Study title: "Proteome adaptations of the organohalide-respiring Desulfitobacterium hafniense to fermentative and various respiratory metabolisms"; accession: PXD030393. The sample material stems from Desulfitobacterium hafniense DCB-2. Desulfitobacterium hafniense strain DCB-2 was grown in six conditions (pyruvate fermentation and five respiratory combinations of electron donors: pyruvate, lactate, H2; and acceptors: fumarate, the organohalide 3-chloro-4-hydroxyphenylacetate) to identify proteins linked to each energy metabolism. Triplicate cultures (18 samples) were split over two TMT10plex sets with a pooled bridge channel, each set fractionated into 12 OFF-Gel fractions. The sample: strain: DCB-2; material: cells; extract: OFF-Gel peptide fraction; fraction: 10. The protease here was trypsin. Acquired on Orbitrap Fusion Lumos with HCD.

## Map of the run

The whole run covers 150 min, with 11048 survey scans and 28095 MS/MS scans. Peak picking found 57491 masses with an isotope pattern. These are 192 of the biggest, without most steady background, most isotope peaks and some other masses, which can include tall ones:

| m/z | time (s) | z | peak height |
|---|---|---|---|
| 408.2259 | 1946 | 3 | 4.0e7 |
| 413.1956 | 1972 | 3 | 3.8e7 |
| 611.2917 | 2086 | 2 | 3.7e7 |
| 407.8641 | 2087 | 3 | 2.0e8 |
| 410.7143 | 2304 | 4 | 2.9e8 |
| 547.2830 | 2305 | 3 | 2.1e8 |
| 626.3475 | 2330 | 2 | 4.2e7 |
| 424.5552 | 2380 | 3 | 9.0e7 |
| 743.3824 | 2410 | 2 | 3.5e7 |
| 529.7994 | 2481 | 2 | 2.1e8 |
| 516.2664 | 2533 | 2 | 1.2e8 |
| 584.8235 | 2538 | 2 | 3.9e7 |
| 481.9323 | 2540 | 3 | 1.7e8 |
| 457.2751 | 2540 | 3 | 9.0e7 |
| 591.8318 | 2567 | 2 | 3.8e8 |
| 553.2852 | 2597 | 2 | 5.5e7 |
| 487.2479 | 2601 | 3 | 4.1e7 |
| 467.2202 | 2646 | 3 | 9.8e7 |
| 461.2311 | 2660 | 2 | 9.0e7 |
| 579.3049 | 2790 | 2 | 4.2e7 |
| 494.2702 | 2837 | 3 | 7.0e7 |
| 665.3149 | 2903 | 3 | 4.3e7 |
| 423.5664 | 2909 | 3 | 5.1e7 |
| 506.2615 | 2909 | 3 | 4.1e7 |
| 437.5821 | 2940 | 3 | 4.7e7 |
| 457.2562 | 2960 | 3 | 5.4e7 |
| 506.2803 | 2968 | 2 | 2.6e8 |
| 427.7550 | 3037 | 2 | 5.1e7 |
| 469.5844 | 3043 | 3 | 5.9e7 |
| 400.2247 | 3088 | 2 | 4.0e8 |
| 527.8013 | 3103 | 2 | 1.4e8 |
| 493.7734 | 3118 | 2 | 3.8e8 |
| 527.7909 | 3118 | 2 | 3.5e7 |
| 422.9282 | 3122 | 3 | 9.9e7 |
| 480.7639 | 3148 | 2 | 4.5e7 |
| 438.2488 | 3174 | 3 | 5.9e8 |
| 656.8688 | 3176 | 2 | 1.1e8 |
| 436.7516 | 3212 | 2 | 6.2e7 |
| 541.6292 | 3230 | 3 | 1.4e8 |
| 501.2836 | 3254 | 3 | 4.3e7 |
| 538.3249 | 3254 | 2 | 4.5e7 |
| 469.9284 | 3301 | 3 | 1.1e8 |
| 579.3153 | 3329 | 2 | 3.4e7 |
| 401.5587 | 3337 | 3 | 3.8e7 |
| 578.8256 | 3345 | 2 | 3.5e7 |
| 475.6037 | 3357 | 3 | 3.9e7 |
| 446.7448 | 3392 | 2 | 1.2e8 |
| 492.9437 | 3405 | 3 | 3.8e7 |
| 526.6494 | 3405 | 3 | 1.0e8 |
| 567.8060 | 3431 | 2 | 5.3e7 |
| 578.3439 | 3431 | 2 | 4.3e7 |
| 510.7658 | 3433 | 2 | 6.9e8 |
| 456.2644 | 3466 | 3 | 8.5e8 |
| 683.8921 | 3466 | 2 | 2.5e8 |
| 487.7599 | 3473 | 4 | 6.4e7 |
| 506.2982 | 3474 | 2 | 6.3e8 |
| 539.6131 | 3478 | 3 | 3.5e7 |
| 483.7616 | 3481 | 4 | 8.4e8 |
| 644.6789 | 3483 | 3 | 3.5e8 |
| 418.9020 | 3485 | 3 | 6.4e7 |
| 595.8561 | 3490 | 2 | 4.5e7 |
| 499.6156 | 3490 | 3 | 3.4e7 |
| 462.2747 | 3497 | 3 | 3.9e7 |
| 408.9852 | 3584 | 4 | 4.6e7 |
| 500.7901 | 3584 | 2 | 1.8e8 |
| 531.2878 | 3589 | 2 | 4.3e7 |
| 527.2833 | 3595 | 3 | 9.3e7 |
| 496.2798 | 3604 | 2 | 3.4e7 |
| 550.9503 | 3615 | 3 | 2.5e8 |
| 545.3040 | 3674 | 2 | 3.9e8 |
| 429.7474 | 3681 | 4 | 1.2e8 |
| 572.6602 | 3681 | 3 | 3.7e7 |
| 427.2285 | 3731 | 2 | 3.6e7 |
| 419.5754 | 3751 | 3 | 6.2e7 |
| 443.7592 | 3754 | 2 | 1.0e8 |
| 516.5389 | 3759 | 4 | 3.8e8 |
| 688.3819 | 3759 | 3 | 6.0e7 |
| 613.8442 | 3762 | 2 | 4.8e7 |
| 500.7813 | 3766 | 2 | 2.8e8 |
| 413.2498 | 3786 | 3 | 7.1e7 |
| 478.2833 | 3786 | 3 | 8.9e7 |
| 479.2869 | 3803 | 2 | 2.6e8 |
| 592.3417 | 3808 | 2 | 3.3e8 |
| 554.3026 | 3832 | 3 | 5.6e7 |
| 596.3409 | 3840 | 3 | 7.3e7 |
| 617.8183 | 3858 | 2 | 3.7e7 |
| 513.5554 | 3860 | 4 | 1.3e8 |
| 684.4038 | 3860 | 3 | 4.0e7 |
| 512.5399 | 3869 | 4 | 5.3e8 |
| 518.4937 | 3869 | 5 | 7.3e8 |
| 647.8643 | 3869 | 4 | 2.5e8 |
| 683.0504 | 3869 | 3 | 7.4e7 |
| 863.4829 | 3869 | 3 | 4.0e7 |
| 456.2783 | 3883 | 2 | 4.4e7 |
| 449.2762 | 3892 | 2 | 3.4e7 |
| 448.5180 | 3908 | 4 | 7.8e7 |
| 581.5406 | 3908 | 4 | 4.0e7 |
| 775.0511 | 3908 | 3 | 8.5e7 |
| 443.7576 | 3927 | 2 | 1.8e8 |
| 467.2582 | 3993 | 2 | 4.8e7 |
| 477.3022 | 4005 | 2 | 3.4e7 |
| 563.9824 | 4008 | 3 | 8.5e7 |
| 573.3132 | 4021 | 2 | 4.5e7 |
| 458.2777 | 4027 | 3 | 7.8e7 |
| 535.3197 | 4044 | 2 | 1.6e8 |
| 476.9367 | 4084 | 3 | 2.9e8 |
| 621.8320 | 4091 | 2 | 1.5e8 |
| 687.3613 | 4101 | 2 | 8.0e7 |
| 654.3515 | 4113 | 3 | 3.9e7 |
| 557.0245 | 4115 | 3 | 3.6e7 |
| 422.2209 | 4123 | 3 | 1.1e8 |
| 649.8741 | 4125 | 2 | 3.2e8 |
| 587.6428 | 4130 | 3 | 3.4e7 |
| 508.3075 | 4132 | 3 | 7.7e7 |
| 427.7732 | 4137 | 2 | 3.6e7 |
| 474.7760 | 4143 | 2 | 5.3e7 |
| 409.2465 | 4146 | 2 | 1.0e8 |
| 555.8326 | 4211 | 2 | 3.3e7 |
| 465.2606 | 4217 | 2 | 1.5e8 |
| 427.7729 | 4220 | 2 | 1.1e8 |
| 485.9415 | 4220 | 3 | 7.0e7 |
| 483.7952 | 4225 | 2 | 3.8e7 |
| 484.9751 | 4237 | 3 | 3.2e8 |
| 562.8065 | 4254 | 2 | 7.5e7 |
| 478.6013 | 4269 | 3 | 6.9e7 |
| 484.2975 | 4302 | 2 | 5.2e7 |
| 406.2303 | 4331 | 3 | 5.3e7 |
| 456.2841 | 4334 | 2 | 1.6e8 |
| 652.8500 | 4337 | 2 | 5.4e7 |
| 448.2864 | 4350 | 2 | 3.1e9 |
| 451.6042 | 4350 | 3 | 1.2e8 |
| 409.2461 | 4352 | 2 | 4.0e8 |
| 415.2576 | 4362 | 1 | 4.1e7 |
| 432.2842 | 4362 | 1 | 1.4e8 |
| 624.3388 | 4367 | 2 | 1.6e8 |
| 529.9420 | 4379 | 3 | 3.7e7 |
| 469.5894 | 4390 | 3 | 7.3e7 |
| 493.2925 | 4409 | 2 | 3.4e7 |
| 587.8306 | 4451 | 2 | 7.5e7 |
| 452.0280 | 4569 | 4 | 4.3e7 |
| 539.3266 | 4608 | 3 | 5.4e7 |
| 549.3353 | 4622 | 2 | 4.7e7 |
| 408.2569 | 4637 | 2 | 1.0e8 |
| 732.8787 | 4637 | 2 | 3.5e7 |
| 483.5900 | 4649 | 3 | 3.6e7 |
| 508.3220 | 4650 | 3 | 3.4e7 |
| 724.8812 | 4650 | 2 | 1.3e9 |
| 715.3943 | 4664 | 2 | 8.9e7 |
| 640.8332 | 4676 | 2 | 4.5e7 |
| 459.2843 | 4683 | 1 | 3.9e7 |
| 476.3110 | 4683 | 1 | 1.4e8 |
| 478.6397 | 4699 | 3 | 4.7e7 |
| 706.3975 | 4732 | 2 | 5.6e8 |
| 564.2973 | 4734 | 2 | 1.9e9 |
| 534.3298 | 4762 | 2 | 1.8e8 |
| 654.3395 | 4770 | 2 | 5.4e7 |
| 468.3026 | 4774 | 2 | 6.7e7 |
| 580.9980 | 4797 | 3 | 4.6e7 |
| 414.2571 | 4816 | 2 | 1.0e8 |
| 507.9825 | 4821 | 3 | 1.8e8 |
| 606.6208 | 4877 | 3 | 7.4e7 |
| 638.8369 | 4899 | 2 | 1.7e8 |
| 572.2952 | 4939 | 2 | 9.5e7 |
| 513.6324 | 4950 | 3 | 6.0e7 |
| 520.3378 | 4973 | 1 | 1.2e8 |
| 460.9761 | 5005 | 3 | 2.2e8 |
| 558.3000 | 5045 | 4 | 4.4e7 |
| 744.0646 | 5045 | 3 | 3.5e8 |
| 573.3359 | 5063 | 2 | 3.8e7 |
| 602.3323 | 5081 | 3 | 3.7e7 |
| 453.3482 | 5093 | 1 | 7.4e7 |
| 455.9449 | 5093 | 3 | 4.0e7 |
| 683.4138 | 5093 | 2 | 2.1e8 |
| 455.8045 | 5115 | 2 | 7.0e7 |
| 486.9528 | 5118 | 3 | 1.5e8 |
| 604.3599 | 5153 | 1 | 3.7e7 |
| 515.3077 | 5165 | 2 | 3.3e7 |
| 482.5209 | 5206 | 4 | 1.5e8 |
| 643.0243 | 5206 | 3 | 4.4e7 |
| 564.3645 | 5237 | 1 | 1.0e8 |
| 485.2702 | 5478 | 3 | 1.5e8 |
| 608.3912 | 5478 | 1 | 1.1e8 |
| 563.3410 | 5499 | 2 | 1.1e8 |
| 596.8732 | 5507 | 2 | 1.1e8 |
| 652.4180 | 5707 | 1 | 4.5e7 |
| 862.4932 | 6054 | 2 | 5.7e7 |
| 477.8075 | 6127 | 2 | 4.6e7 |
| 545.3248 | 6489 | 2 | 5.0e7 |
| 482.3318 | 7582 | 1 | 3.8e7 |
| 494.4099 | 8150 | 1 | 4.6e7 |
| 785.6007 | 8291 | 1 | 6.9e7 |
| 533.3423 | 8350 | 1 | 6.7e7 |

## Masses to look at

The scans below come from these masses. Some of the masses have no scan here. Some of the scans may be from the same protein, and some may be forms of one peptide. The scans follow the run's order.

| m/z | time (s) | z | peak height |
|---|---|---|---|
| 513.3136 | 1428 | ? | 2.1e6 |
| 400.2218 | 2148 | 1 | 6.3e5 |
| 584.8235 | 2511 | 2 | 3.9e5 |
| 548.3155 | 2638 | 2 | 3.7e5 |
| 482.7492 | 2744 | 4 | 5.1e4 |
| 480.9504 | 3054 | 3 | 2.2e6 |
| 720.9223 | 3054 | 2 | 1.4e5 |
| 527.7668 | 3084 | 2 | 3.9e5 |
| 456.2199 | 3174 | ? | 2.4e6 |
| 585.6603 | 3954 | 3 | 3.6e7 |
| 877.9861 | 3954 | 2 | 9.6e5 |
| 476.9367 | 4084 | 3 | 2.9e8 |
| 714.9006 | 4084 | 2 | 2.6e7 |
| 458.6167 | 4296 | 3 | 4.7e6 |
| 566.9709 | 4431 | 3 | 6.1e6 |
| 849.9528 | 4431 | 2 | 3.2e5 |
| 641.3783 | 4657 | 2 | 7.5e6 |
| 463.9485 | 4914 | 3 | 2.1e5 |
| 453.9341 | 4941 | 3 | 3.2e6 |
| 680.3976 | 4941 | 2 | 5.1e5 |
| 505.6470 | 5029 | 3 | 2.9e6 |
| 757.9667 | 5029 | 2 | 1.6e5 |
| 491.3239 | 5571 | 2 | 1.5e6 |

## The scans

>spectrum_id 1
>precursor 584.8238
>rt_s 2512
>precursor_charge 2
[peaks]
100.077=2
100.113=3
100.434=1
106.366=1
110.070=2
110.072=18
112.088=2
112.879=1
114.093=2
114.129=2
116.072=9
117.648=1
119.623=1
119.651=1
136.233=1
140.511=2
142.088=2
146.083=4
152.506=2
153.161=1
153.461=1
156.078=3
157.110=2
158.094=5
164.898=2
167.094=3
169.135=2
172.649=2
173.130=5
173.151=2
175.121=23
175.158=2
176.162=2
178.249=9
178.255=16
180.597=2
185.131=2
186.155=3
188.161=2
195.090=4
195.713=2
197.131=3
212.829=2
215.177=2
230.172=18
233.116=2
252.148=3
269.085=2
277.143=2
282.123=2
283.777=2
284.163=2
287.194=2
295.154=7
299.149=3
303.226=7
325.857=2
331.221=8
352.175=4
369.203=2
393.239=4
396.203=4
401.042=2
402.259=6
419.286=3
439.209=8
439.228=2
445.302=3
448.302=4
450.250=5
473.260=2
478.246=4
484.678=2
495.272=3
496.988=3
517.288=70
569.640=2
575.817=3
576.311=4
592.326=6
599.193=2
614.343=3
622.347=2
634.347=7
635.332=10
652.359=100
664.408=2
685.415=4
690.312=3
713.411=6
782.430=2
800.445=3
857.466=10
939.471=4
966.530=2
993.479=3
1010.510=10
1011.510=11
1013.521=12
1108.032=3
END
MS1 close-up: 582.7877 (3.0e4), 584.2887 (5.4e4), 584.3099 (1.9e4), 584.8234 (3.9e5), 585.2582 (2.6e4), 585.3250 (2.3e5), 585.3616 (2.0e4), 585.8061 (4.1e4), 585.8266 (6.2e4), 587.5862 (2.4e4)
Assignments:
mz,ion
110.072,immonium H
112.088,immonium R-NH3
157.110,y1-H2O+
158.094,y1-NH3+
167.094,int(GH-CO)
169.135,int(PV-CO)
175.121,y1+
195.090,int(GH)
197.131,int(PV)
230.172,tag ion
282.123,int(SGH)
284.163,int(PVS)
295.154,y2-NH3+
303.226,a1+
331.221,b1+
352.175,y3-NH3+
369.203,y3+
402.259,b2+
439.209,y4-NH3+
478.246,int(PVSGH)
517.288,b3+
575.817,precursor-H2O++
576.311,precursor-NH3++
614.343,b4+
634.347,y6-H2O+
635.332,y6-NH3+
652.359,y6+
685.415,a5+
713.411,b5+
782.430,b6-H2O+
800.445,b6+
857.466,b7+
Possible sequences: {"[+229.1629]-TADPVSGHR": "99%"}

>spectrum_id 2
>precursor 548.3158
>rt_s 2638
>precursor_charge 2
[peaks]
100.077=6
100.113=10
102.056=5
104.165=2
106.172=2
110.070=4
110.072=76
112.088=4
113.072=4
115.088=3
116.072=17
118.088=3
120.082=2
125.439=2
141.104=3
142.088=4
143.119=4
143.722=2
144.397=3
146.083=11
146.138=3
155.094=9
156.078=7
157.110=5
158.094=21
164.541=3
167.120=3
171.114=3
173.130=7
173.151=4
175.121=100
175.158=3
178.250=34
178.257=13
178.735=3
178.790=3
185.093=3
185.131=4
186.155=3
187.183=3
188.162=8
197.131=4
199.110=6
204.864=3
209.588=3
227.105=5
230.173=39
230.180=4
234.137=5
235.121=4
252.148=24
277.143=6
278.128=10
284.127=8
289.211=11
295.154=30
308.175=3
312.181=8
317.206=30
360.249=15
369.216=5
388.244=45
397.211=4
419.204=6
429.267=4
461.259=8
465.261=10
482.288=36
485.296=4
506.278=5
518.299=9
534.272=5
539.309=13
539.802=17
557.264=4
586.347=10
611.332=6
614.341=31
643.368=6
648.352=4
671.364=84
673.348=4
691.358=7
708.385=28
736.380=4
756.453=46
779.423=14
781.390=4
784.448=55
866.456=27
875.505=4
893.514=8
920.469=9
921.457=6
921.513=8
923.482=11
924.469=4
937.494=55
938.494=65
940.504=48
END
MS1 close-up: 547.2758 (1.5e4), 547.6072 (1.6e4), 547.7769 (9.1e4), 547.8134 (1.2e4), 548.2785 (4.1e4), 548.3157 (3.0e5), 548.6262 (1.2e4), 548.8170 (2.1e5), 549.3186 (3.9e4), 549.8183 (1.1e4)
Assignments:
mz,ion
102.056,immonium E
110.072,immonium H
112.088,immonium R-NH3
143.119,int(GI-CO)
157.110,y1-H2O+
158.094,y1-NH3+
171.114,int(GI)
175.121,y1+
199.110,int(PE-CO)
227.105,int(PE)
230.173,tag ion
284.127,int(PEG)
289.211,a1+
295.154,y2-NH3+
308.175,int(GIH)
312.181,y2+
317.206,b1+
360.249,a2+
388.244,b2+
397.211,int(PEGI)
461.259,b7++
465.261,y4-NH3+
482.288,y4+
485.296,b3+
534.272,int(PEGIH)
539.309,precursor-H2O++
539.802,precursor-NH3++
586.347,a4+
611.332,y5+
614.341,b4+
643.368,a5+
671.364,b5+
691.358,y6-NH3+
708.385,y6+
756.453,a6+
779.423,y7+
784.448,b6+
893.514,a7+
921.513,b7+
Possible sequences: {"[+229.1629]-SAPEGIHR": "99%"}

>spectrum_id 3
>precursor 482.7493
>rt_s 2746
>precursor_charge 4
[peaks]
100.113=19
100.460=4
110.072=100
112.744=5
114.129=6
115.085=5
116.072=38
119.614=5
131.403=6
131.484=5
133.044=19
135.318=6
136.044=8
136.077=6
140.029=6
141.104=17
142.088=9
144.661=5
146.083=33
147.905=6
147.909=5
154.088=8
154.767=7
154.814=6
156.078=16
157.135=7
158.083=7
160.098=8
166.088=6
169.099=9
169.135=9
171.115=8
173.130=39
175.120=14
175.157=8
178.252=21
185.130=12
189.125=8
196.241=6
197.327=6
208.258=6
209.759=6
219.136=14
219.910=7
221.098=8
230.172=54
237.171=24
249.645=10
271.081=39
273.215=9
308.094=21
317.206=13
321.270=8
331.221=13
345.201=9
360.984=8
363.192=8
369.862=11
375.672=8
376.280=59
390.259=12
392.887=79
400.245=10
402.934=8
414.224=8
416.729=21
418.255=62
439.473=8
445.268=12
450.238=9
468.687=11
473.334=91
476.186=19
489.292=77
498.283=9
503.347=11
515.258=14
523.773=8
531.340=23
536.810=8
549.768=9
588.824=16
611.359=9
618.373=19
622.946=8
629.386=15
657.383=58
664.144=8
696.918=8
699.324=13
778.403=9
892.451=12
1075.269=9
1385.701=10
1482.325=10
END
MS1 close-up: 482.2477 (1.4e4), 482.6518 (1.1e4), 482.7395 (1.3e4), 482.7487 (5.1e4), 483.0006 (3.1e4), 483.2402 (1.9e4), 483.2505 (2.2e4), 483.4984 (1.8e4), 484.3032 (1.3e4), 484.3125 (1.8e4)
Assignments:
mz,ion
110.072,immonium H
133.044,immonium C(cam)
230.172,tag ion
237.171,y2++
331.221,b1+
376.280,y1+
390.259,a2+
400.245,b2-H2O+
418.255,b2+
450.238,y5++
473.334,y2+
503.347,a3+
515.258,b7++
531.340,b3+
618.373,b4+
699.324,y9++
778.403,b5+
892.451,b6+
Possible sequences: {"[+229.1629]-TSISC[+57.0215]NHC[+57.0215]EHPK[+229.1629]": "99%"}

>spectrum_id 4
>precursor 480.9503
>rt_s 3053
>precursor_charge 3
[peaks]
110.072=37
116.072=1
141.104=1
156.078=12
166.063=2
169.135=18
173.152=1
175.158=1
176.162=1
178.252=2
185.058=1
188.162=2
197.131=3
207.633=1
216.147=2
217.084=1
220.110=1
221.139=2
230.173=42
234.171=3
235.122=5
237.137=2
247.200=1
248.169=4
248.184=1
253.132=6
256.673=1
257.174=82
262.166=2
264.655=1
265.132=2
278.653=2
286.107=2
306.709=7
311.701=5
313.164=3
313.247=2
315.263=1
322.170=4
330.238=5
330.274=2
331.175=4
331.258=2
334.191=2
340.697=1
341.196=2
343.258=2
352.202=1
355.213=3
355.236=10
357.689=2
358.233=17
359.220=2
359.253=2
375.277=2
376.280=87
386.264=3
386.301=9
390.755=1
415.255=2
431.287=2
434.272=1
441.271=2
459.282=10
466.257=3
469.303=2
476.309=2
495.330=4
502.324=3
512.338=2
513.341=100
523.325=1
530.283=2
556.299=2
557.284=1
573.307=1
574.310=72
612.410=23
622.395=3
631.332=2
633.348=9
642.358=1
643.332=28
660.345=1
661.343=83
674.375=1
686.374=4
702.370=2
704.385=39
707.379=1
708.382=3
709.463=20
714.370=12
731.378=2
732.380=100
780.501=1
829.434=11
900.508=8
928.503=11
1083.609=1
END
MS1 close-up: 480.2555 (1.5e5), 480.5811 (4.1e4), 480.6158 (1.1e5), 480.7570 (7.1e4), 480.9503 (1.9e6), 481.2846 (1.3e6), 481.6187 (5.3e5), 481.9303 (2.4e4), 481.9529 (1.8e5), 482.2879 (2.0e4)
Assignments:
mz,ion
110.072,immonium H
169.135,int(PV-CO)
197.131,int(PV)
217.084,int(TD)
230.173,tag ion
237.137,int(VH)
257.174,y2++
306.709,y3++
330.238,a1+
334.191,int(PVH)
355.236,y4++
358.233,b1+
359.253,y1-NH3+
376.280,y1+
390.755,y5++
431.287,a2+
434.272,y6++
441.271,b2-H2O+
459.282,b2+
495.330,y2-H2O+
513.341,y2+
556.299,b3-H2O+
557.284,b3-NH3+
574.310,b3+
612.410,y3+
633.348,a4+
643.332,b4-H2O+
661.343,b4+
704.385,a5+
709.463,y4+
714.370,b5-H2O+
732.380,b5+
780.501,y5+
829.434,b6+
900.508,a7+
928.503,b7+
1083.609,y8+
Possible sequences: {"[+229.1629]-QTDSAPVHK[+229.1629]": "99%"}

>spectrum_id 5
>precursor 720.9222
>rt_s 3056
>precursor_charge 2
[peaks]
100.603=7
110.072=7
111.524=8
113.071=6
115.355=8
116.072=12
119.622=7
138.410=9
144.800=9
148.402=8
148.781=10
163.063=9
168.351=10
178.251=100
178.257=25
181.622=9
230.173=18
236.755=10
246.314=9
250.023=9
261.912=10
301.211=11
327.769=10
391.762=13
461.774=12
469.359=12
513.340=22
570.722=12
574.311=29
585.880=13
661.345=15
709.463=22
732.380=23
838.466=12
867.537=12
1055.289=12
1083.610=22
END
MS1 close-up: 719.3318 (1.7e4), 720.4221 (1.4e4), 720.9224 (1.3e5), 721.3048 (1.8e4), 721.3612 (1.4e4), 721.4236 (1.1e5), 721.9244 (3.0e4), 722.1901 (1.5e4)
Same neutral mass as scan 4, at another charge and at about the same time. Recurring here: that scan's b3+, b4+, b5+, y2+, y4+ and y8+.
Assignments:
mz,ion
110.072,immonium H
230.173,tag ion
513.340,y2+
574.311,b3+
661.345,b4+
709.463,y4+
732.380,b5+
867.537,y6+
1083.610,y8+
Possible sequences: {"[+229.1629]-QTDSAPVHK[+229.1629]": "95%"}

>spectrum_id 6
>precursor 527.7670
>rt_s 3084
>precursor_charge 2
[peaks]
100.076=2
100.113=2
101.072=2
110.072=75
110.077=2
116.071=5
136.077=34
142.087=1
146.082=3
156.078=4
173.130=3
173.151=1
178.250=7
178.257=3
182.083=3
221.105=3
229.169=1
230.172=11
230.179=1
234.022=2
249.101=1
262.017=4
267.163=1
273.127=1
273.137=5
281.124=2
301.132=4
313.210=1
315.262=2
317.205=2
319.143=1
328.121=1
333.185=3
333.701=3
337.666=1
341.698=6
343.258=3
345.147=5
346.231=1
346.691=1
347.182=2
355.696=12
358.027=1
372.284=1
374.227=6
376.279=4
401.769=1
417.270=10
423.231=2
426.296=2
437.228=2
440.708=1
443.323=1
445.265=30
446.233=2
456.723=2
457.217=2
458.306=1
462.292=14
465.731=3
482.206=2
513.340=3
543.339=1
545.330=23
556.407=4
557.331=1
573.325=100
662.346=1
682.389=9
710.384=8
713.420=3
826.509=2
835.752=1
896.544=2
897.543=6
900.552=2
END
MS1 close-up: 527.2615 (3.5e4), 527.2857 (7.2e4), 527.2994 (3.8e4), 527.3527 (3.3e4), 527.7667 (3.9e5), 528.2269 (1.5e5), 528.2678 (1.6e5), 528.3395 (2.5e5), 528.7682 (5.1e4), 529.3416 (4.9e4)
Assignments:
mz,ion
101.072,immonium Q
110.072,immonium H
136.077,immonium Y
182.083,y1+
230.172,tag ion
273.137,int(HY-CO)
301.132,int(HY)
317.205,b1+
345.147,y2+
346.231,a2+
346.691,b5-H2O++
347.182,b5-NH3++
355.696,b5++
374.227,b2+
417.270,a3+
437.228,b6++
445.265,b3+
482.206,y3+
545.330,a4+
573.325,b4+
682.389,a5+
710.384,b5+
Possible sequences: {"[+229.1629]-SGAQHYY": "95%"}

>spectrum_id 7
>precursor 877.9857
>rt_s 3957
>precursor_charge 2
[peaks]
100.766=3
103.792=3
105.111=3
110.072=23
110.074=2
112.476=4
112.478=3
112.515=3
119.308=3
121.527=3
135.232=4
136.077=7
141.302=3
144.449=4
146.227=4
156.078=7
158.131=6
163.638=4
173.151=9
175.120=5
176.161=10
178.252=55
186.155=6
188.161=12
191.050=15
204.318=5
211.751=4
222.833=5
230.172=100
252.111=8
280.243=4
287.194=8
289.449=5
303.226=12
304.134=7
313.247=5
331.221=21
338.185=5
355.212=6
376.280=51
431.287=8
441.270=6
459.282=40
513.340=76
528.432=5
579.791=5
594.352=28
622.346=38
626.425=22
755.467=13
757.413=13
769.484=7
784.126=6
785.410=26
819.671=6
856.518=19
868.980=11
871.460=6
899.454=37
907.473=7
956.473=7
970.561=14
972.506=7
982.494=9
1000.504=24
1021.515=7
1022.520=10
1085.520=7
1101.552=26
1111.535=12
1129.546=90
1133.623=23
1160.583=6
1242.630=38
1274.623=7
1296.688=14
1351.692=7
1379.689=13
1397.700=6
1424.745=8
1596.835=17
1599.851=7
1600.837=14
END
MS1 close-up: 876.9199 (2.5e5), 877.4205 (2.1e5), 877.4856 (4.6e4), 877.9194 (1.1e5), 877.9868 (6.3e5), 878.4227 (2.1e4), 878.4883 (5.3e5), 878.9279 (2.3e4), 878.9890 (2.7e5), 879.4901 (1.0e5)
Assignments:
mz,ion
110.072,immonium H
136.077,immonium Y
230.172,tag ion
303.226,a1+
331.221,b1+
376.280,y1+
431.287,a2+
441.270,b2-H2O+
459.282,b2+
513.340,y2+
594.352,a3+
622.346,b3+
626.425,y3+
755.467,y4+
757.413,a4+
785.410,b4+
856.518,y5+
868.980,precursor-H2O++
871.460,a5+
899.454,b5+
970.561,y6+
972.506,a6+
982.494,b6-H2O+
1000.504,b6+
1101.552,a7+
1111.535,b7-H2O+
1129.546,b7+
1133.623,y7+
1242.630,b8+
1296.688,y8+
1351.692,a9+
1379.689,b9+
1424.745,y9+
Possible sequences: {"[+229.1629]-TQYYNTEIHK[+229.1629]": "99%"}

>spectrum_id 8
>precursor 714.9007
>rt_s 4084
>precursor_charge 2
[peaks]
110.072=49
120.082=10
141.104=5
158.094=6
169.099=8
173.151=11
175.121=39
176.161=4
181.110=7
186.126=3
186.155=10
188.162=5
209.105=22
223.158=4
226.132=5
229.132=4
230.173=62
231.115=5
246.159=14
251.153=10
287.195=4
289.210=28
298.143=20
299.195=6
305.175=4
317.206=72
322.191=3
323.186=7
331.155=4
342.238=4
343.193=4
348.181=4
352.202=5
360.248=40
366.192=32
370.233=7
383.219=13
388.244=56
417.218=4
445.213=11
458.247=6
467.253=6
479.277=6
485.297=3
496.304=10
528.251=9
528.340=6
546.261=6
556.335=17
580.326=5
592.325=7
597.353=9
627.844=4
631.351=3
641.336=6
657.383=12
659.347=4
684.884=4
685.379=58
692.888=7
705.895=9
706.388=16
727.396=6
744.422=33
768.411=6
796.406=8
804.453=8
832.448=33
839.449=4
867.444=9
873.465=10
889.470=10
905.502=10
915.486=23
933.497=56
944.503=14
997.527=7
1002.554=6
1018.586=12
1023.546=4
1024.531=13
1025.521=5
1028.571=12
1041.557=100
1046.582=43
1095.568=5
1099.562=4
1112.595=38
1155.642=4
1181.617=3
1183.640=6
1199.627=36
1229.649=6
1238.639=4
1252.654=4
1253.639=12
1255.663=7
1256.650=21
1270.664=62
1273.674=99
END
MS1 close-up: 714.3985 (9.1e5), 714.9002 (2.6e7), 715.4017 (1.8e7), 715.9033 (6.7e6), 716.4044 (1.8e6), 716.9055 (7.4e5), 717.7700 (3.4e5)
Assignments:
mz,ion
110.072,immonium H
120.082,immonium F
141.104,int(AP-CO)
158.094,y1-NH3+
169.099,int(AP)
175.121,y1+
181.110,int(HA-CO)
209.105,int(HA)
223.158,int(LH-CO)
229.132,y2-NH3+
230.173,tag ion
246.159,y2+
251.153,int(LH)
289.210,a1+
298.143,int(PAE)
317.206,b1+
322.191,int(LHA)
352.202,int(TLH)
360.248,a2+
366.192,y3-NH3+
370.233,b2-H2O+
383.219,y3+
388.244,b2+
445.213,int(PAEF)
479.277,y4-NH3+
485.297,b3+
496.304,y4+
528.340,a4+
546.261,int(PAEFT)
556.335,b4+
580.326,y5-NH3+
592.325,b9++
597.353,y5+
627.844,b10++
657.383,a5+
659.347,int(PAEFTL)
685.379,b5+
705.895,precursor-H2O++
706.388,precursor-NH3++
727.396,y6-NH3+
744.422,y6+
804.453,a6+
832.448,b6+
873.465,y7+
905.502,a7+
915.486,b7-H2O+
933.497,b7+
944.503,y8+
1018.586,a8+
1023.546,y9-H2O+
1024.531,y9-NH3+
1028.571,b8-H2O+
1041.557,y9+
1046.582,b8+
1095.568,y10-NH3+
1112.595,y10+
1155.642,a9+
1183.640,b9+
Possible sequences: {"[+229.1629]-SAPAEFTLHAR": "99%"}

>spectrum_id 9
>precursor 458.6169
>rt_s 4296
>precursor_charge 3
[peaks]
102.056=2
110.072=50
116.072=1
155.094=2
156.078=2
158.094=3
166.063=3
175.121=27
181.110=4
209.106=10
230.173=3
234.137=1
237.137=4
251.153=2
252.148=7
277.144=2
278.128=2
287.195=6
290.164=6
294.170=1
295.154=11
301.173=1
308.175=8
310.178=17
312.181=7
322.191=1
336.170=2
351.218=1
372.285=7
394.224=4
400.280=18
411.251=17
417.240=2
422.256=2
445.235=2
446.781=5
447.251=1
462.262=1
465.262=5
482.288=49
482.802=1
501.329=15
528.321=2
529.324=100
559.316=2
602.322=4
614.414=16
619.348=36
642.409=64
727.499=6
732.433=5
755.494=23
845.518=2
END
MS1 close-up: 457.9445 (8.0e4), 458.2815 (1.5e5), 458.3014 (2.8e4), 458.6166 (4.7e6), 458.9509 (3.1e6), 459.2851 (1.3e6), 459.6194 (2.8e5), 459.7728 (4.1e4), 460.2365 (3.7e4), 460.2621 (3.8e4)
Assignments:
mz,ion
102.056,immonium E
110.072,immonium H
158.094,y1-NH3+
175.121,y1+
181.110,int(HA-CO)
209.106,int(HA)
230.173,tag ion
237.137,int(VH)
251.153,int(IH)
287.195,b1+
294.170,y2-H2O+
295.154,y2-NH3+
308.175,int(HAV)
310.178,y5++
312.181,y2+
322.191,int(IHA)
372.285,a2+
394.224,y3-NH3+
400.280,b2+
411.251,y3+
445.235,int(HAVH)
446.781,b6++
465.262,y4-NH3+
482.288,y4+
501.329,a3+
529.324,b3+
602.322,y5-NH3+
614.414,a4+
619.348,y5+
642.409,b4+
727.499,a5+
732.433,y6+
755.494,b5+
845.518,y7+
Possible sequences: {"[+229.1629]-GLELIHAVHR": "99%"}

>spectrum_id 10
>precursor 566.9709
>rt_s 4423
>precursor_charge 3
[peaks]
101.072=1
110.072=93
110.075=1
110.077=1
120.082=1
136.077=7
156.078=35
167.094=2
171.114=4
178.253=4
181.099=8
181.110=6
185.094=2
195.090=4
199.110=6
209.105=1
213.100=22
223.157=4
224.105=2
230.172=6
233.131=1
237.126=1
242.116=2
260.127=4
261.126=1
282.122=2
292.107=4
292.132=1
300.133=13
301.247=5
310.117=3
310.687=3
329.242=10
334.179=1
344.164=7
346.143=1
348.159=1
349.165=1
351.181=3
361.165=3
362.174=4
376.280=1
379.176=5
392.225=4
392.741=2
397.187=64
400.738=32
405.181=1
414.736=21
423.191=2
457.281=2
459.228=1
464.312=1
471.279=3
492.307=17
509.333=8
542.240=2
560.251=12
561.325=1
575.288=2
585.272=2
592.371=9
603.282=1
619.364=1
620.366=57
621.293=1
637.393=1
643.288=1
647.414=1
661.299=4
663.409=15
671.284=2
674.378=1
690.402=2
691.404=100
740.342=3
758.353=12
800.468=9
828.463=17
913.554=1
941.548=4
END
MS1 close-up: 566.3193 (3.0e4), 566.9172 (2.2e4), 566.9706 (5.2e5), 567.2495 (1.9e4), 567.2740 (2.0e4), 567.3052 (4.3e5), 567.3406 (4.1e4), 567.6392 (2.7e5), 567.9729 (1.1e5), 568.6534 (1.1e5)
Assignments:
mz,ion
101.072,immonium Q
110.072,immonium H
136.077,immonium Y
156.078,y1+
171.114,int(PT-CO)
181.099,int(PT-H2O)
181.110,int(AH-CO)
185.094,int(PS)
195.090,y2-H2O+
199.110,int(PT)
209.105,int(AH)
213.100,y2+
224.105,int(PSG-H2O)
230.172,tag ion
233.131,int(YP-CO)
242.116,int(PSG)
261.126,int(YP)
282.122,y3-H2O+
292.132,int(YQ)
300.133,y3+
301.247,a1+
329.242,b1+
344.164,int(PTY-H2O)
348.159,int(YPS)
362.174,int(PTY)
379.176,y4-H2O+
397.187,y4+
405.181,int(YPSG)
414.736,b5++
459.228,int(PTYP)
464.312,a2+
471.279,b6++
492.307,b2+
542.240,y5-H2O+
560.251,y5+
561.325,b8-H2O++
592.371,a3+
603.282,int(PTYPSG)
620.366,b3+
643.288,y6-H2O+
661.299,y6+
663.409,a4+
674.378,b4-NH3+
691.404,b4+
740.342,y7-H2O+
758.353,y7+
800.468,a5+
828.463,b5+
913.554,a6+
941.548,b6+
Possible sequences: {"[+229.1629]-VYQAHIPTYPSGH": "99%"}

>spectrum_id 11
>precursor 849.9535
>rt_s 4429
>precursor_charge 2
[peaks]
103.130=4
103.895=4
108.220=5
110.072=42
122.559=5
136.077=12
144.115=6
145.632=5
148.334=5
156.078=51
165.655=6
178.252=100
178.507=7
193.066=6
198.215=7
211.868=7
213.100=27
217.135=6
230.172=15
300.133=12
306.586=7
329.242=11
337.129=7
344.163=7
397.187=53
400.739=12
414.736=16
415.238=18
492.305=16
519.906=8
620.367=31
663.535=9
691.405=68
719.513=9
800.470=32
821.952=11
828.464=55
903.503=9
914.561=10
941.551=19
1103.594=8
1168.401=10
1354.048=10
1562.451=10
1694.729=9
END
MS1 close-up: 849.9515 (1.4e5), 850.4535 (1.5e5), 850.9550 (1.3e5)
The same neutral mass as scan 10, at another charge and at about the same time. Shared peaks include scan 10's b3+, b4+, b5+, b6+, y1+, y2+, y3+ and y4+.
Assignments:
mz,ion
110.072,immonium H
136.077,immonium Y
156.078,y1+
213.100,y2+
230.172,tag ion
300.133,y3+
329.242,b1+
397.187,y4+
492.305,b2+
620.367,b3+
691.405,b4+
800.470,a5+
828.464,b5+
941.551,b6+
Possible sequences: {"[+229.1629]-VYQAHIPTYPSGH": "99%"}

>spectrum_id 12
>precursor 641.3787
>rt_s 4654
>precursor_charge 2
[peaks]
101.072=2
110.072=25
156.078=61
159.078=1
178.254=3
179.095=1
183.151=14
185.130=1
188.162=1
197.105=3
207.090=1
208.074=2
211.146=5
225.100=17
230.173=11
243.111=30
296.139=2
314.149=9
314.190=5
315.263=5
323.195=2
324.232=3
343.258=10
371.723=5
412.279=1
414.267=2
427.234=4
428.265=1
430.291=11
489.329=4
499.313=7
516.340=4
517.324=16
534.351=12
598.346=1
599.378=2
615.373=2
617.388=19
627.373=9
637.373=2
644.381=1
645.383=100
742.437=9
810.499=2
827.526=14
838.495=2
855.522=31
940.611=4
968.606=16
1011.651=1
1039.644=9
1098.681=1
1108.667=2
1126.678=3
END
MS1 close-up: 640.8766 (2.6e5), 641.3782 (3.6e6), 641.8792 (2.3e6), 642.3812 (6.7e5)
Assignments:
mz,ion
101.072,immonium Q
110.072,immonium H
156.078,y1+
159.078,int(AS)
183.151,int(PI-CO)
185.130,int(LA)
211.146,int(PI)
225.100,y2-H2O+
230.173,tag ion
243.111,y2+
296.139,y3-H2O+
314.149,y3+
315.263,a1+
324.232,int(PIL)
343.258,b1+
412.279,b2-H2O+
427.234,y4+
430.291,b2+
489.329,a3+
499.313,b3-H2O+
517.324,b3+
617.388,a4+
627.373,b4-H2O+
637.373,y6+
645.383,b4+
742.437,b5+
827.526,a6+
838.495,b6-NH3+
855.522,b6+
940.611,a7+
968.606,b7+
1011.651,a8+
1039.644,b8+
1098.681,a9+
1108.667,b9-H2O+
1126.678,b9+
Possible sequences: {"[+229.1629]-LSSQPILASH": "99%"}

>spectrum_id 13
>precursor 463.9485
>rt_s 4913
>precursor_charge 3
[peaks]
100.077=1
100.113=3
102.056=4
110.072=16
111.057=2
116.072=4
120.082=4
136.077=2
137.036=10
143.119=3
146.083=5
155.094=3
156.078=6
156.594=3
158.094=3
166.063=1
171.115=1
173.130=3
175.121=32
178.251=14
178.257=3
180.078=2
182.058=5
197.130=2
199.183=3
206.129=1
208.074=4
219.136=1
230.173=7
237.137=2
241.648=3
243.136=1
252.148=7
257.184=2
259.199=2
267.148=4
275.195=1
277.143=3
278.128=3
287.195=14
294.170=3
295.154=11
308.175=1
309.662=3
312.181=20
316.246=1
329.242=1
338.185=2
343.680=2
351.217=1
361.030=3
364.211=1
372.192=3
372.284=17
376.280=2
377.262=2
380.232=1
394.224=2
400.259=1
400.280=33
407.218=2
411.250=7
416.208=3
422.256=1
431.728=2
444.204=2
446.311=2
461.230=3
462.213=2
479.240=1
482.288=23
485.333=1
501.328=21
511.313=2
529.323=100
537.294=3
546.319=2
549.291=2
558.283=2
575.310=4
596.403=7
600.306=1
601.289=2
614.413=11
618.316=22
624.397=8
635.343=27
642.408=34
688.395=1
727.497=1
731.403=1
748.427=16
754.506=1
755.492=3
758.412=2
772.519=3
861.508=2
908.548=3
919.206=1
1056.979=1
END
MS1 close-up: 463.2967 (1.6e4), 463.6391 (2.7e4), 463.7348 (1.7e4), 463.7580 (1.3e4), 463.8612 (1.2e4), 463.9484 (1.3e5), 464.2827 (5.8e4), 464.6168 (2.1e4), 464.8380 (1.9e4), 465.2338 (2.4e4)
Compared with scan 9, the neutral mass is about 15.99 Da heavier. Recurring here: scan 9's b2+, b3+, b4+, b5+, y1+, y2+, y3+ and y4+. Moved by the same mass: scan 9's y5+ to 635.343, y6+ to 748.427, y7+ to 861.508.
Assignments:
mz,ion
102.056,immonium E
110.072,immonium H
143.119,int(AV-CO)
156.594,y2++
158.094,y1-NH3+
171.115,int(AV)
175.121,y1+
206.129,y3++
230.173,tag ion
237.137,int(VH)
241.648,y4++
243.136,int(LE)
259.199,a1+
267.148,int(IH[+15.9949])
287.195,b1+
294.170,y2-H2O+
295.154,y2-NH3+
308.175,int(AVH)
309.662,y5-NH3++
312.181,y2+
338.185,int(IH[+15.9949]A)
372.284,a2+
380.232,int(LIH[+15.9949])
394.224,y3-NH3+
400.280,b2+
411.250,y3+
461.230,int(H[+15.9949]AVH)
482.288,y4+
501.328,a3+
511.313,b3-H2O+
529.323,b3+
614.413,a4+
618.316,y5-NH3+
624.397,b4-H2O+
635.343,y5+
642.408,b4+
727.497,a5+
731.403,y6-NH3+
748.427,y6+
755.492,b5+
861.508,y7+
908.548,b6+
Possible sequences: {"[+229.1629]-GLELIH[+15.9949]AVHR": "90%"}

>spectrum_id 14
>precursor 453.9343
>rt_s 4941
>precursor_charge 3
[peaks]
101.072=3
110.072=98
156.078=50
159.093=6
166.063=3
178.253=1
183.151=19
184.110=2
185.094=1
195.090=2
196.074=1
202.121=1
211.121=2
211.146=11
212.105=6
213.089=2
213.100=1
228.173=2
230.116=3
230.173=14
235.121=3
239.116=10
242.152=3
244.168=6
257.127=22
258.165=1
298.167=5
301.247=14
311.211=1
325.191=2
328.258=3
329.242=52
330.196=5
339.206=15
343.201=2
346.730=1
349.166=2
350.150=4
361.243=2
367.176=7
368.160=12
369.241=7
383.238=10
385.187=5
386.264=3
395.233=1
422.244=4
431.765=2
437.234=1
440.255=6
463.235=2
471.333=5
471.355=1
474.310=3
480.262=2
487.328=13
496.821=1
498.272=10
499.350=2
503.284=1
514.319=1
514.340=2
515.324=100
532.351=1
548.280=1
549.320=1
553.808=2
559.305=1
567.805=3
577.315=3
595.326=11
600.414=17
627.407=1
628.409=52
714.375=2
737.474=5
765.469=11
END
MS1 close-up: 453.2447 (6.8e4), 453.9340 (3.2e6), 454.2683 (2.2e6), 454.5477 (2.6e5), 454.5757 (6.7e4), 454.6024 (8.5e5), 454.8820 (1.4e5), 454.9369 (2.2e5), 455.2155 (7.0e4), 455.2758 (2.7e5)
Assignments:
mz,ion
101.072,immonium Q
110.072,immonium H
156.078,y1+
159.093,immonium W
183.151,int(PL-CO)
202.121,int(QT-CO)
211.146,int(PL)
212.105,int(QT-H2O)
230.116,int(QT)
230.173,tag ion
235.121,int(HP)
239.116,y2-H2O+
242.152,int(LQ)
257.127,y2+
298.167,y5++
301.247,a1+
325.191,int(LQT-H2O)
329.242,b1+
339.206,int(PLQ)
343.201,int(LQT)
367.176,y3-H2O+
368.160,y3-NH3+
383.238,b4++
385.187,y3+
431.765,b5++
437.234,int(WIH)
440.255,int(PLQT)
480.262,y4-H2O+
487.328,a2+
498.272,y4+
515.324,b2+
577.315,y5-H2O+
595.326,y5+
600.414,a3+
628.409,b3+
714.375,y6-H2O+
737.474,a4+
765.469,b4+
Possible sequences: {"[+229.1629]-VWIHPLQTH": "99%"}

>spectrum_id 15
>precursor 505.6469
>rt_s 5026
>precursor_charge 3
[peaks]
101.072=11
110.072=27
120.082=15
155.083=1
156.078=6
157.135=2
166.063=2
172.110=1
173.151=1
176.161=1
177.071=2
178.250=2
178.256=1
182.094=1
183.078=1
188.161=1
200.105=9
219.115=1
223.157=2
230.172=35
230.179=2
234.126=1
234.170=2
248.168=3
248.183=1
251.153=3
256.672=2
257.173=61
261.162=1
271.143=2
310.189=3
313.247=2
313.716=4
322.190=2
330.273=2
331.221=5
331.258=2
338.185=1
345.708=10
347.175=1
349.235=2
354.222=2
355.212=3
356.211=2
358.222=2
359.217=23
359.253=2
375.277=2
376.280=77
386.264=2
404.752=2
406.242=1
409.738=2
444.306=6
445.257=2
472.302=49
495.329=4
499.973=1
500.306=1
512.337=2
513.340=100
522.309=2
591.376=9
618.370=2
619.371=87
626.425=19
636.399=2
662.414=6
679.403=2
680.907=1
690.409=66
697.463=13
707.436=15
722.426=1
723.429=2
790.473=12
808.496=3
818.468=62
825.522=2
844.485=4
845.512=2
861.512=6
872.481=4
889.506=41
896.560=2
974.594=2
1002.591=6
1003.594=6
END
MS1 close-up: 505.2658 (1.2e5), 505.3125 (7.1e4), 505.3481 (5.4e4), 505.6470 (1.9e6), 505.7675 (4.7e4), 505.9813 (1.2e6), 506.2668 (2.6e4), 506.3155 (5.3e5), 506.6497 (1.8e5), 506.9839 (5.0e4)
Assignments:
mz,ion
101.072,immonium Q
110.072,immonium H
120.082,immonium F
172.110,int(AQ-CO)
200.105,int(AQ)
219.115,int(FA)
223.157,int(IH-CO)
230.172,tag ion
251.153,int(IH)
257.173,y2++
261.162,int(LF)
271.143,int(AQA)
313.716,y3++
322.190,int(AIH)
331.221,a1+
347.175,int(FAQ)
349.235,y4++
359.217,b1+
359.253,y1-NH3+
376.280,y1+
404.752,y5-NH3++
444.306,a2+
472.302,b2+
495.329,y2-H2O+
499.973,precursor-NH3+++
500.306,precursor-NH3+++ 13C
513.340,y2+
591.376,a3+
619.371,b3+
626.425,y3+
662.414,a4+
690.409,b4+
697.463,y4+
790.473,a5+
808.496,y5-NH3+
818.468,b5+
825.522,y5+
861.512,a6+
872.481,b6-NH3+
889.506,b6+
896.560,y6+
974.594,a7+
1002.591,b7+
1003.594,b7+ 13C
Possible sequences: {"[+229.1629]-ELFAQAIHK[+229.1629]": "99%"}

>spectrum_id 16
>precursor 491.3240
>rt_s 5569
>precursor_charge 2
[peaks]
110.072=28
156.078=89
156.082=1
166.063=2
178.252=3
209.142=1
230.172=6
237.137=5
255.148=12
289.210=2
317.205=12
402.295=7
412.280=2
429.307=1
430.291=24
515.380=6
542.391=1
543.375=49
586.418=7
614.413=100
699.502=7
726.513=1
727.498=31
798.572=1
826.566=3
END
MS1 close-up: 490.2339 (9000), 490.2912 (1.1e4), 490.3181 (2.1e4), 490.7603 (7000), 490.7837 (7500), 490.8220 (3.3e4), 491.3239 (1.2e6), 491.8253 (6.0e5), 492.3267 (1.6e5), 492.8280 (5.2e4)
Assignments:
mz,ion
110.072,immonium H
156.078,y1+
230.172,tag ion
237.137,y2-H2O+
255.148,y2+
289.210,a1+
317.205,b1+
402.295,a2+
412.280,b2-H2O+
430.291,b2+
515.380,a3+
543.375,b3+
586.418,a4+
614.413,b4+
699.502,a5+
727.498,b5+
798.572,a6+
826.566,b6+
Possible sequences: {"[+229.1629]-SILAIVH": "99%"}

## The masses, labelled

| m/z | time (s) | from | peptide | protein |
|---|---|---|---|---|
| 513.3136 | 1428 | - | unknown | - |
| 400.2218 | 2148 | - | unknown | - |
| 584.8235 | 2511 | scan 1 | [+229.1629]-TADPVSGHR | Pyruvate phosphate dikinase PEP/pyruvate-binding (B8FZV3) |
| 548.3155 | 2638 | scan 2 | [+229.1629]-SAPEGIHR | Pyruvate phosphate dikinase PEP/pyruvate-binding (B8FZV3) |
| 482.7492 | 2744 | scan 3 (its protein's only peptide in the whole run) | [+229.1629]-TSISC[+57.0215]NHC[+57.0215]EHPK[+229.1629] | Dimethylsulfoxide reductase, chain B (B8G0T8) (rests on one peptide) |
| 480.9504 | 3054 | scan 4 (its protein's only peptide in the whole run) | [+229.1629]-QTDSAPVHK[+229.1629] | ftsH (rests on one peptide) |
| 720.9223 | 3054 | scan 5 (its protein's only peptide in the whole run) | [+229.1629]-QTDSAPVHK[+229.1629] | ftsH (rests on one peptide) |
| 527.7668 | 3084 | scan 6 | [+229.1629]-SGAQHYY | Pyruvate phosphate dikinase PEP/pyruvate-binding (B8FZV3) |
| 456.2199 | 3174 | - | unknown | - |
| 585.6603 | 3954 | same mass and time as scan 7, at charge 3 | [+229.1629]-TQYYNTEIHK[+229.1629] | speE |
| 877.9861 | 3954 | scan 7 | [+229.1629]-TQYYNTEIHK[+229.1629] | speE |
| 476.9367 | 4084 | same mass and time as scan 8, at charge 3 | [+229.1629]-SAPAEFTLHAR | mtgB |
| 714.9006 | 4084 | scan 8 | [+229.1629]-SAPAEFTLHAR | mtgB |
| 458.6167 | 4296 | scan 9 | [+229.1629]-GLELIHAVHR | Membrane dipeptidase (B8G062) |
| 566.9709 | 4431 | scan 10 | [+229.1629]-VYQAHIPTYPSGH | speE |
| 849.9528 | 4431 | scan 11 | [+229.1629]-VYQAHIPTYPSGH | speE |
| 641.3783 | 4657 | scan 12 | [+229.1629]-LSSQPILASH | Membrane dipeptidase (B8G062) |
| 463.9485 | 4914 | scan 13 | [+229.1629]-GLELIH[+15.9949]AVHR | Membrane dipeptidase (B8G062) |
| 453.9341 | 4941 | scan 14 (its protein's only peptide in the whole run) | [+229.1629]-VWIHPLQTH | Diguanylate cyclase (B8G2F8) (rests on one peptide) |
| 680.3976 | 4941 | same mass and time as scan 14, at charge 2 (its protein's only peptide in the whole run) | [+229.1629]-VWIHPLQTH | Diguanylate cyclase (B8G2F8) (rests on one peptide) |
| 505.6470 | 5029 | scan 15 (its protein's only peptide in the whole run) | [+229.1629]-ELFAQAIHK[+229.1629] | Sigma54 specific transcriptional regulator, Fis family (B8G0V4) (rests on one peptide) |
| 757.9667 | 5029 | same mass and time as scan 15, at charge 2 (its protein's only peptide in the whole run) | [+229.1629]-ELFAQAIHK[+229.1629] | Sigma54 specific transcriptional regulator, Fis family (B8G0V4) (rests on one peptide) |
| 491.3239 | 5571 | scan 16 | [+229.1629]-SILAIVH | Pyruvate phosphate dikinase PEP/pyruvate-binding (B8FZV3) |

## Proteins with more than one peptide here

- Scans 1, 2, 6 and 16: 4 peptides of Pyruvate phosphate dikinase PEP/pyruvate-binding (Dhaf_1117, B8FZV3). These scans cover residues 104-110, 192-200 and 628-642 of its 891 residues.
- Scans 7, 10 and 11: 2 peptides of Polyamine aminopropyltransferase (speE, B8FZG7). These scans cover residues 217-229 and 257-266 of its 284 residues.
- Scans 9, 12 and 13: 2 peptides of Membrane dipeptidase (Dhaf_3100, B8G062). These scans cover residues 65-74 and 186-195 of its 315 residues.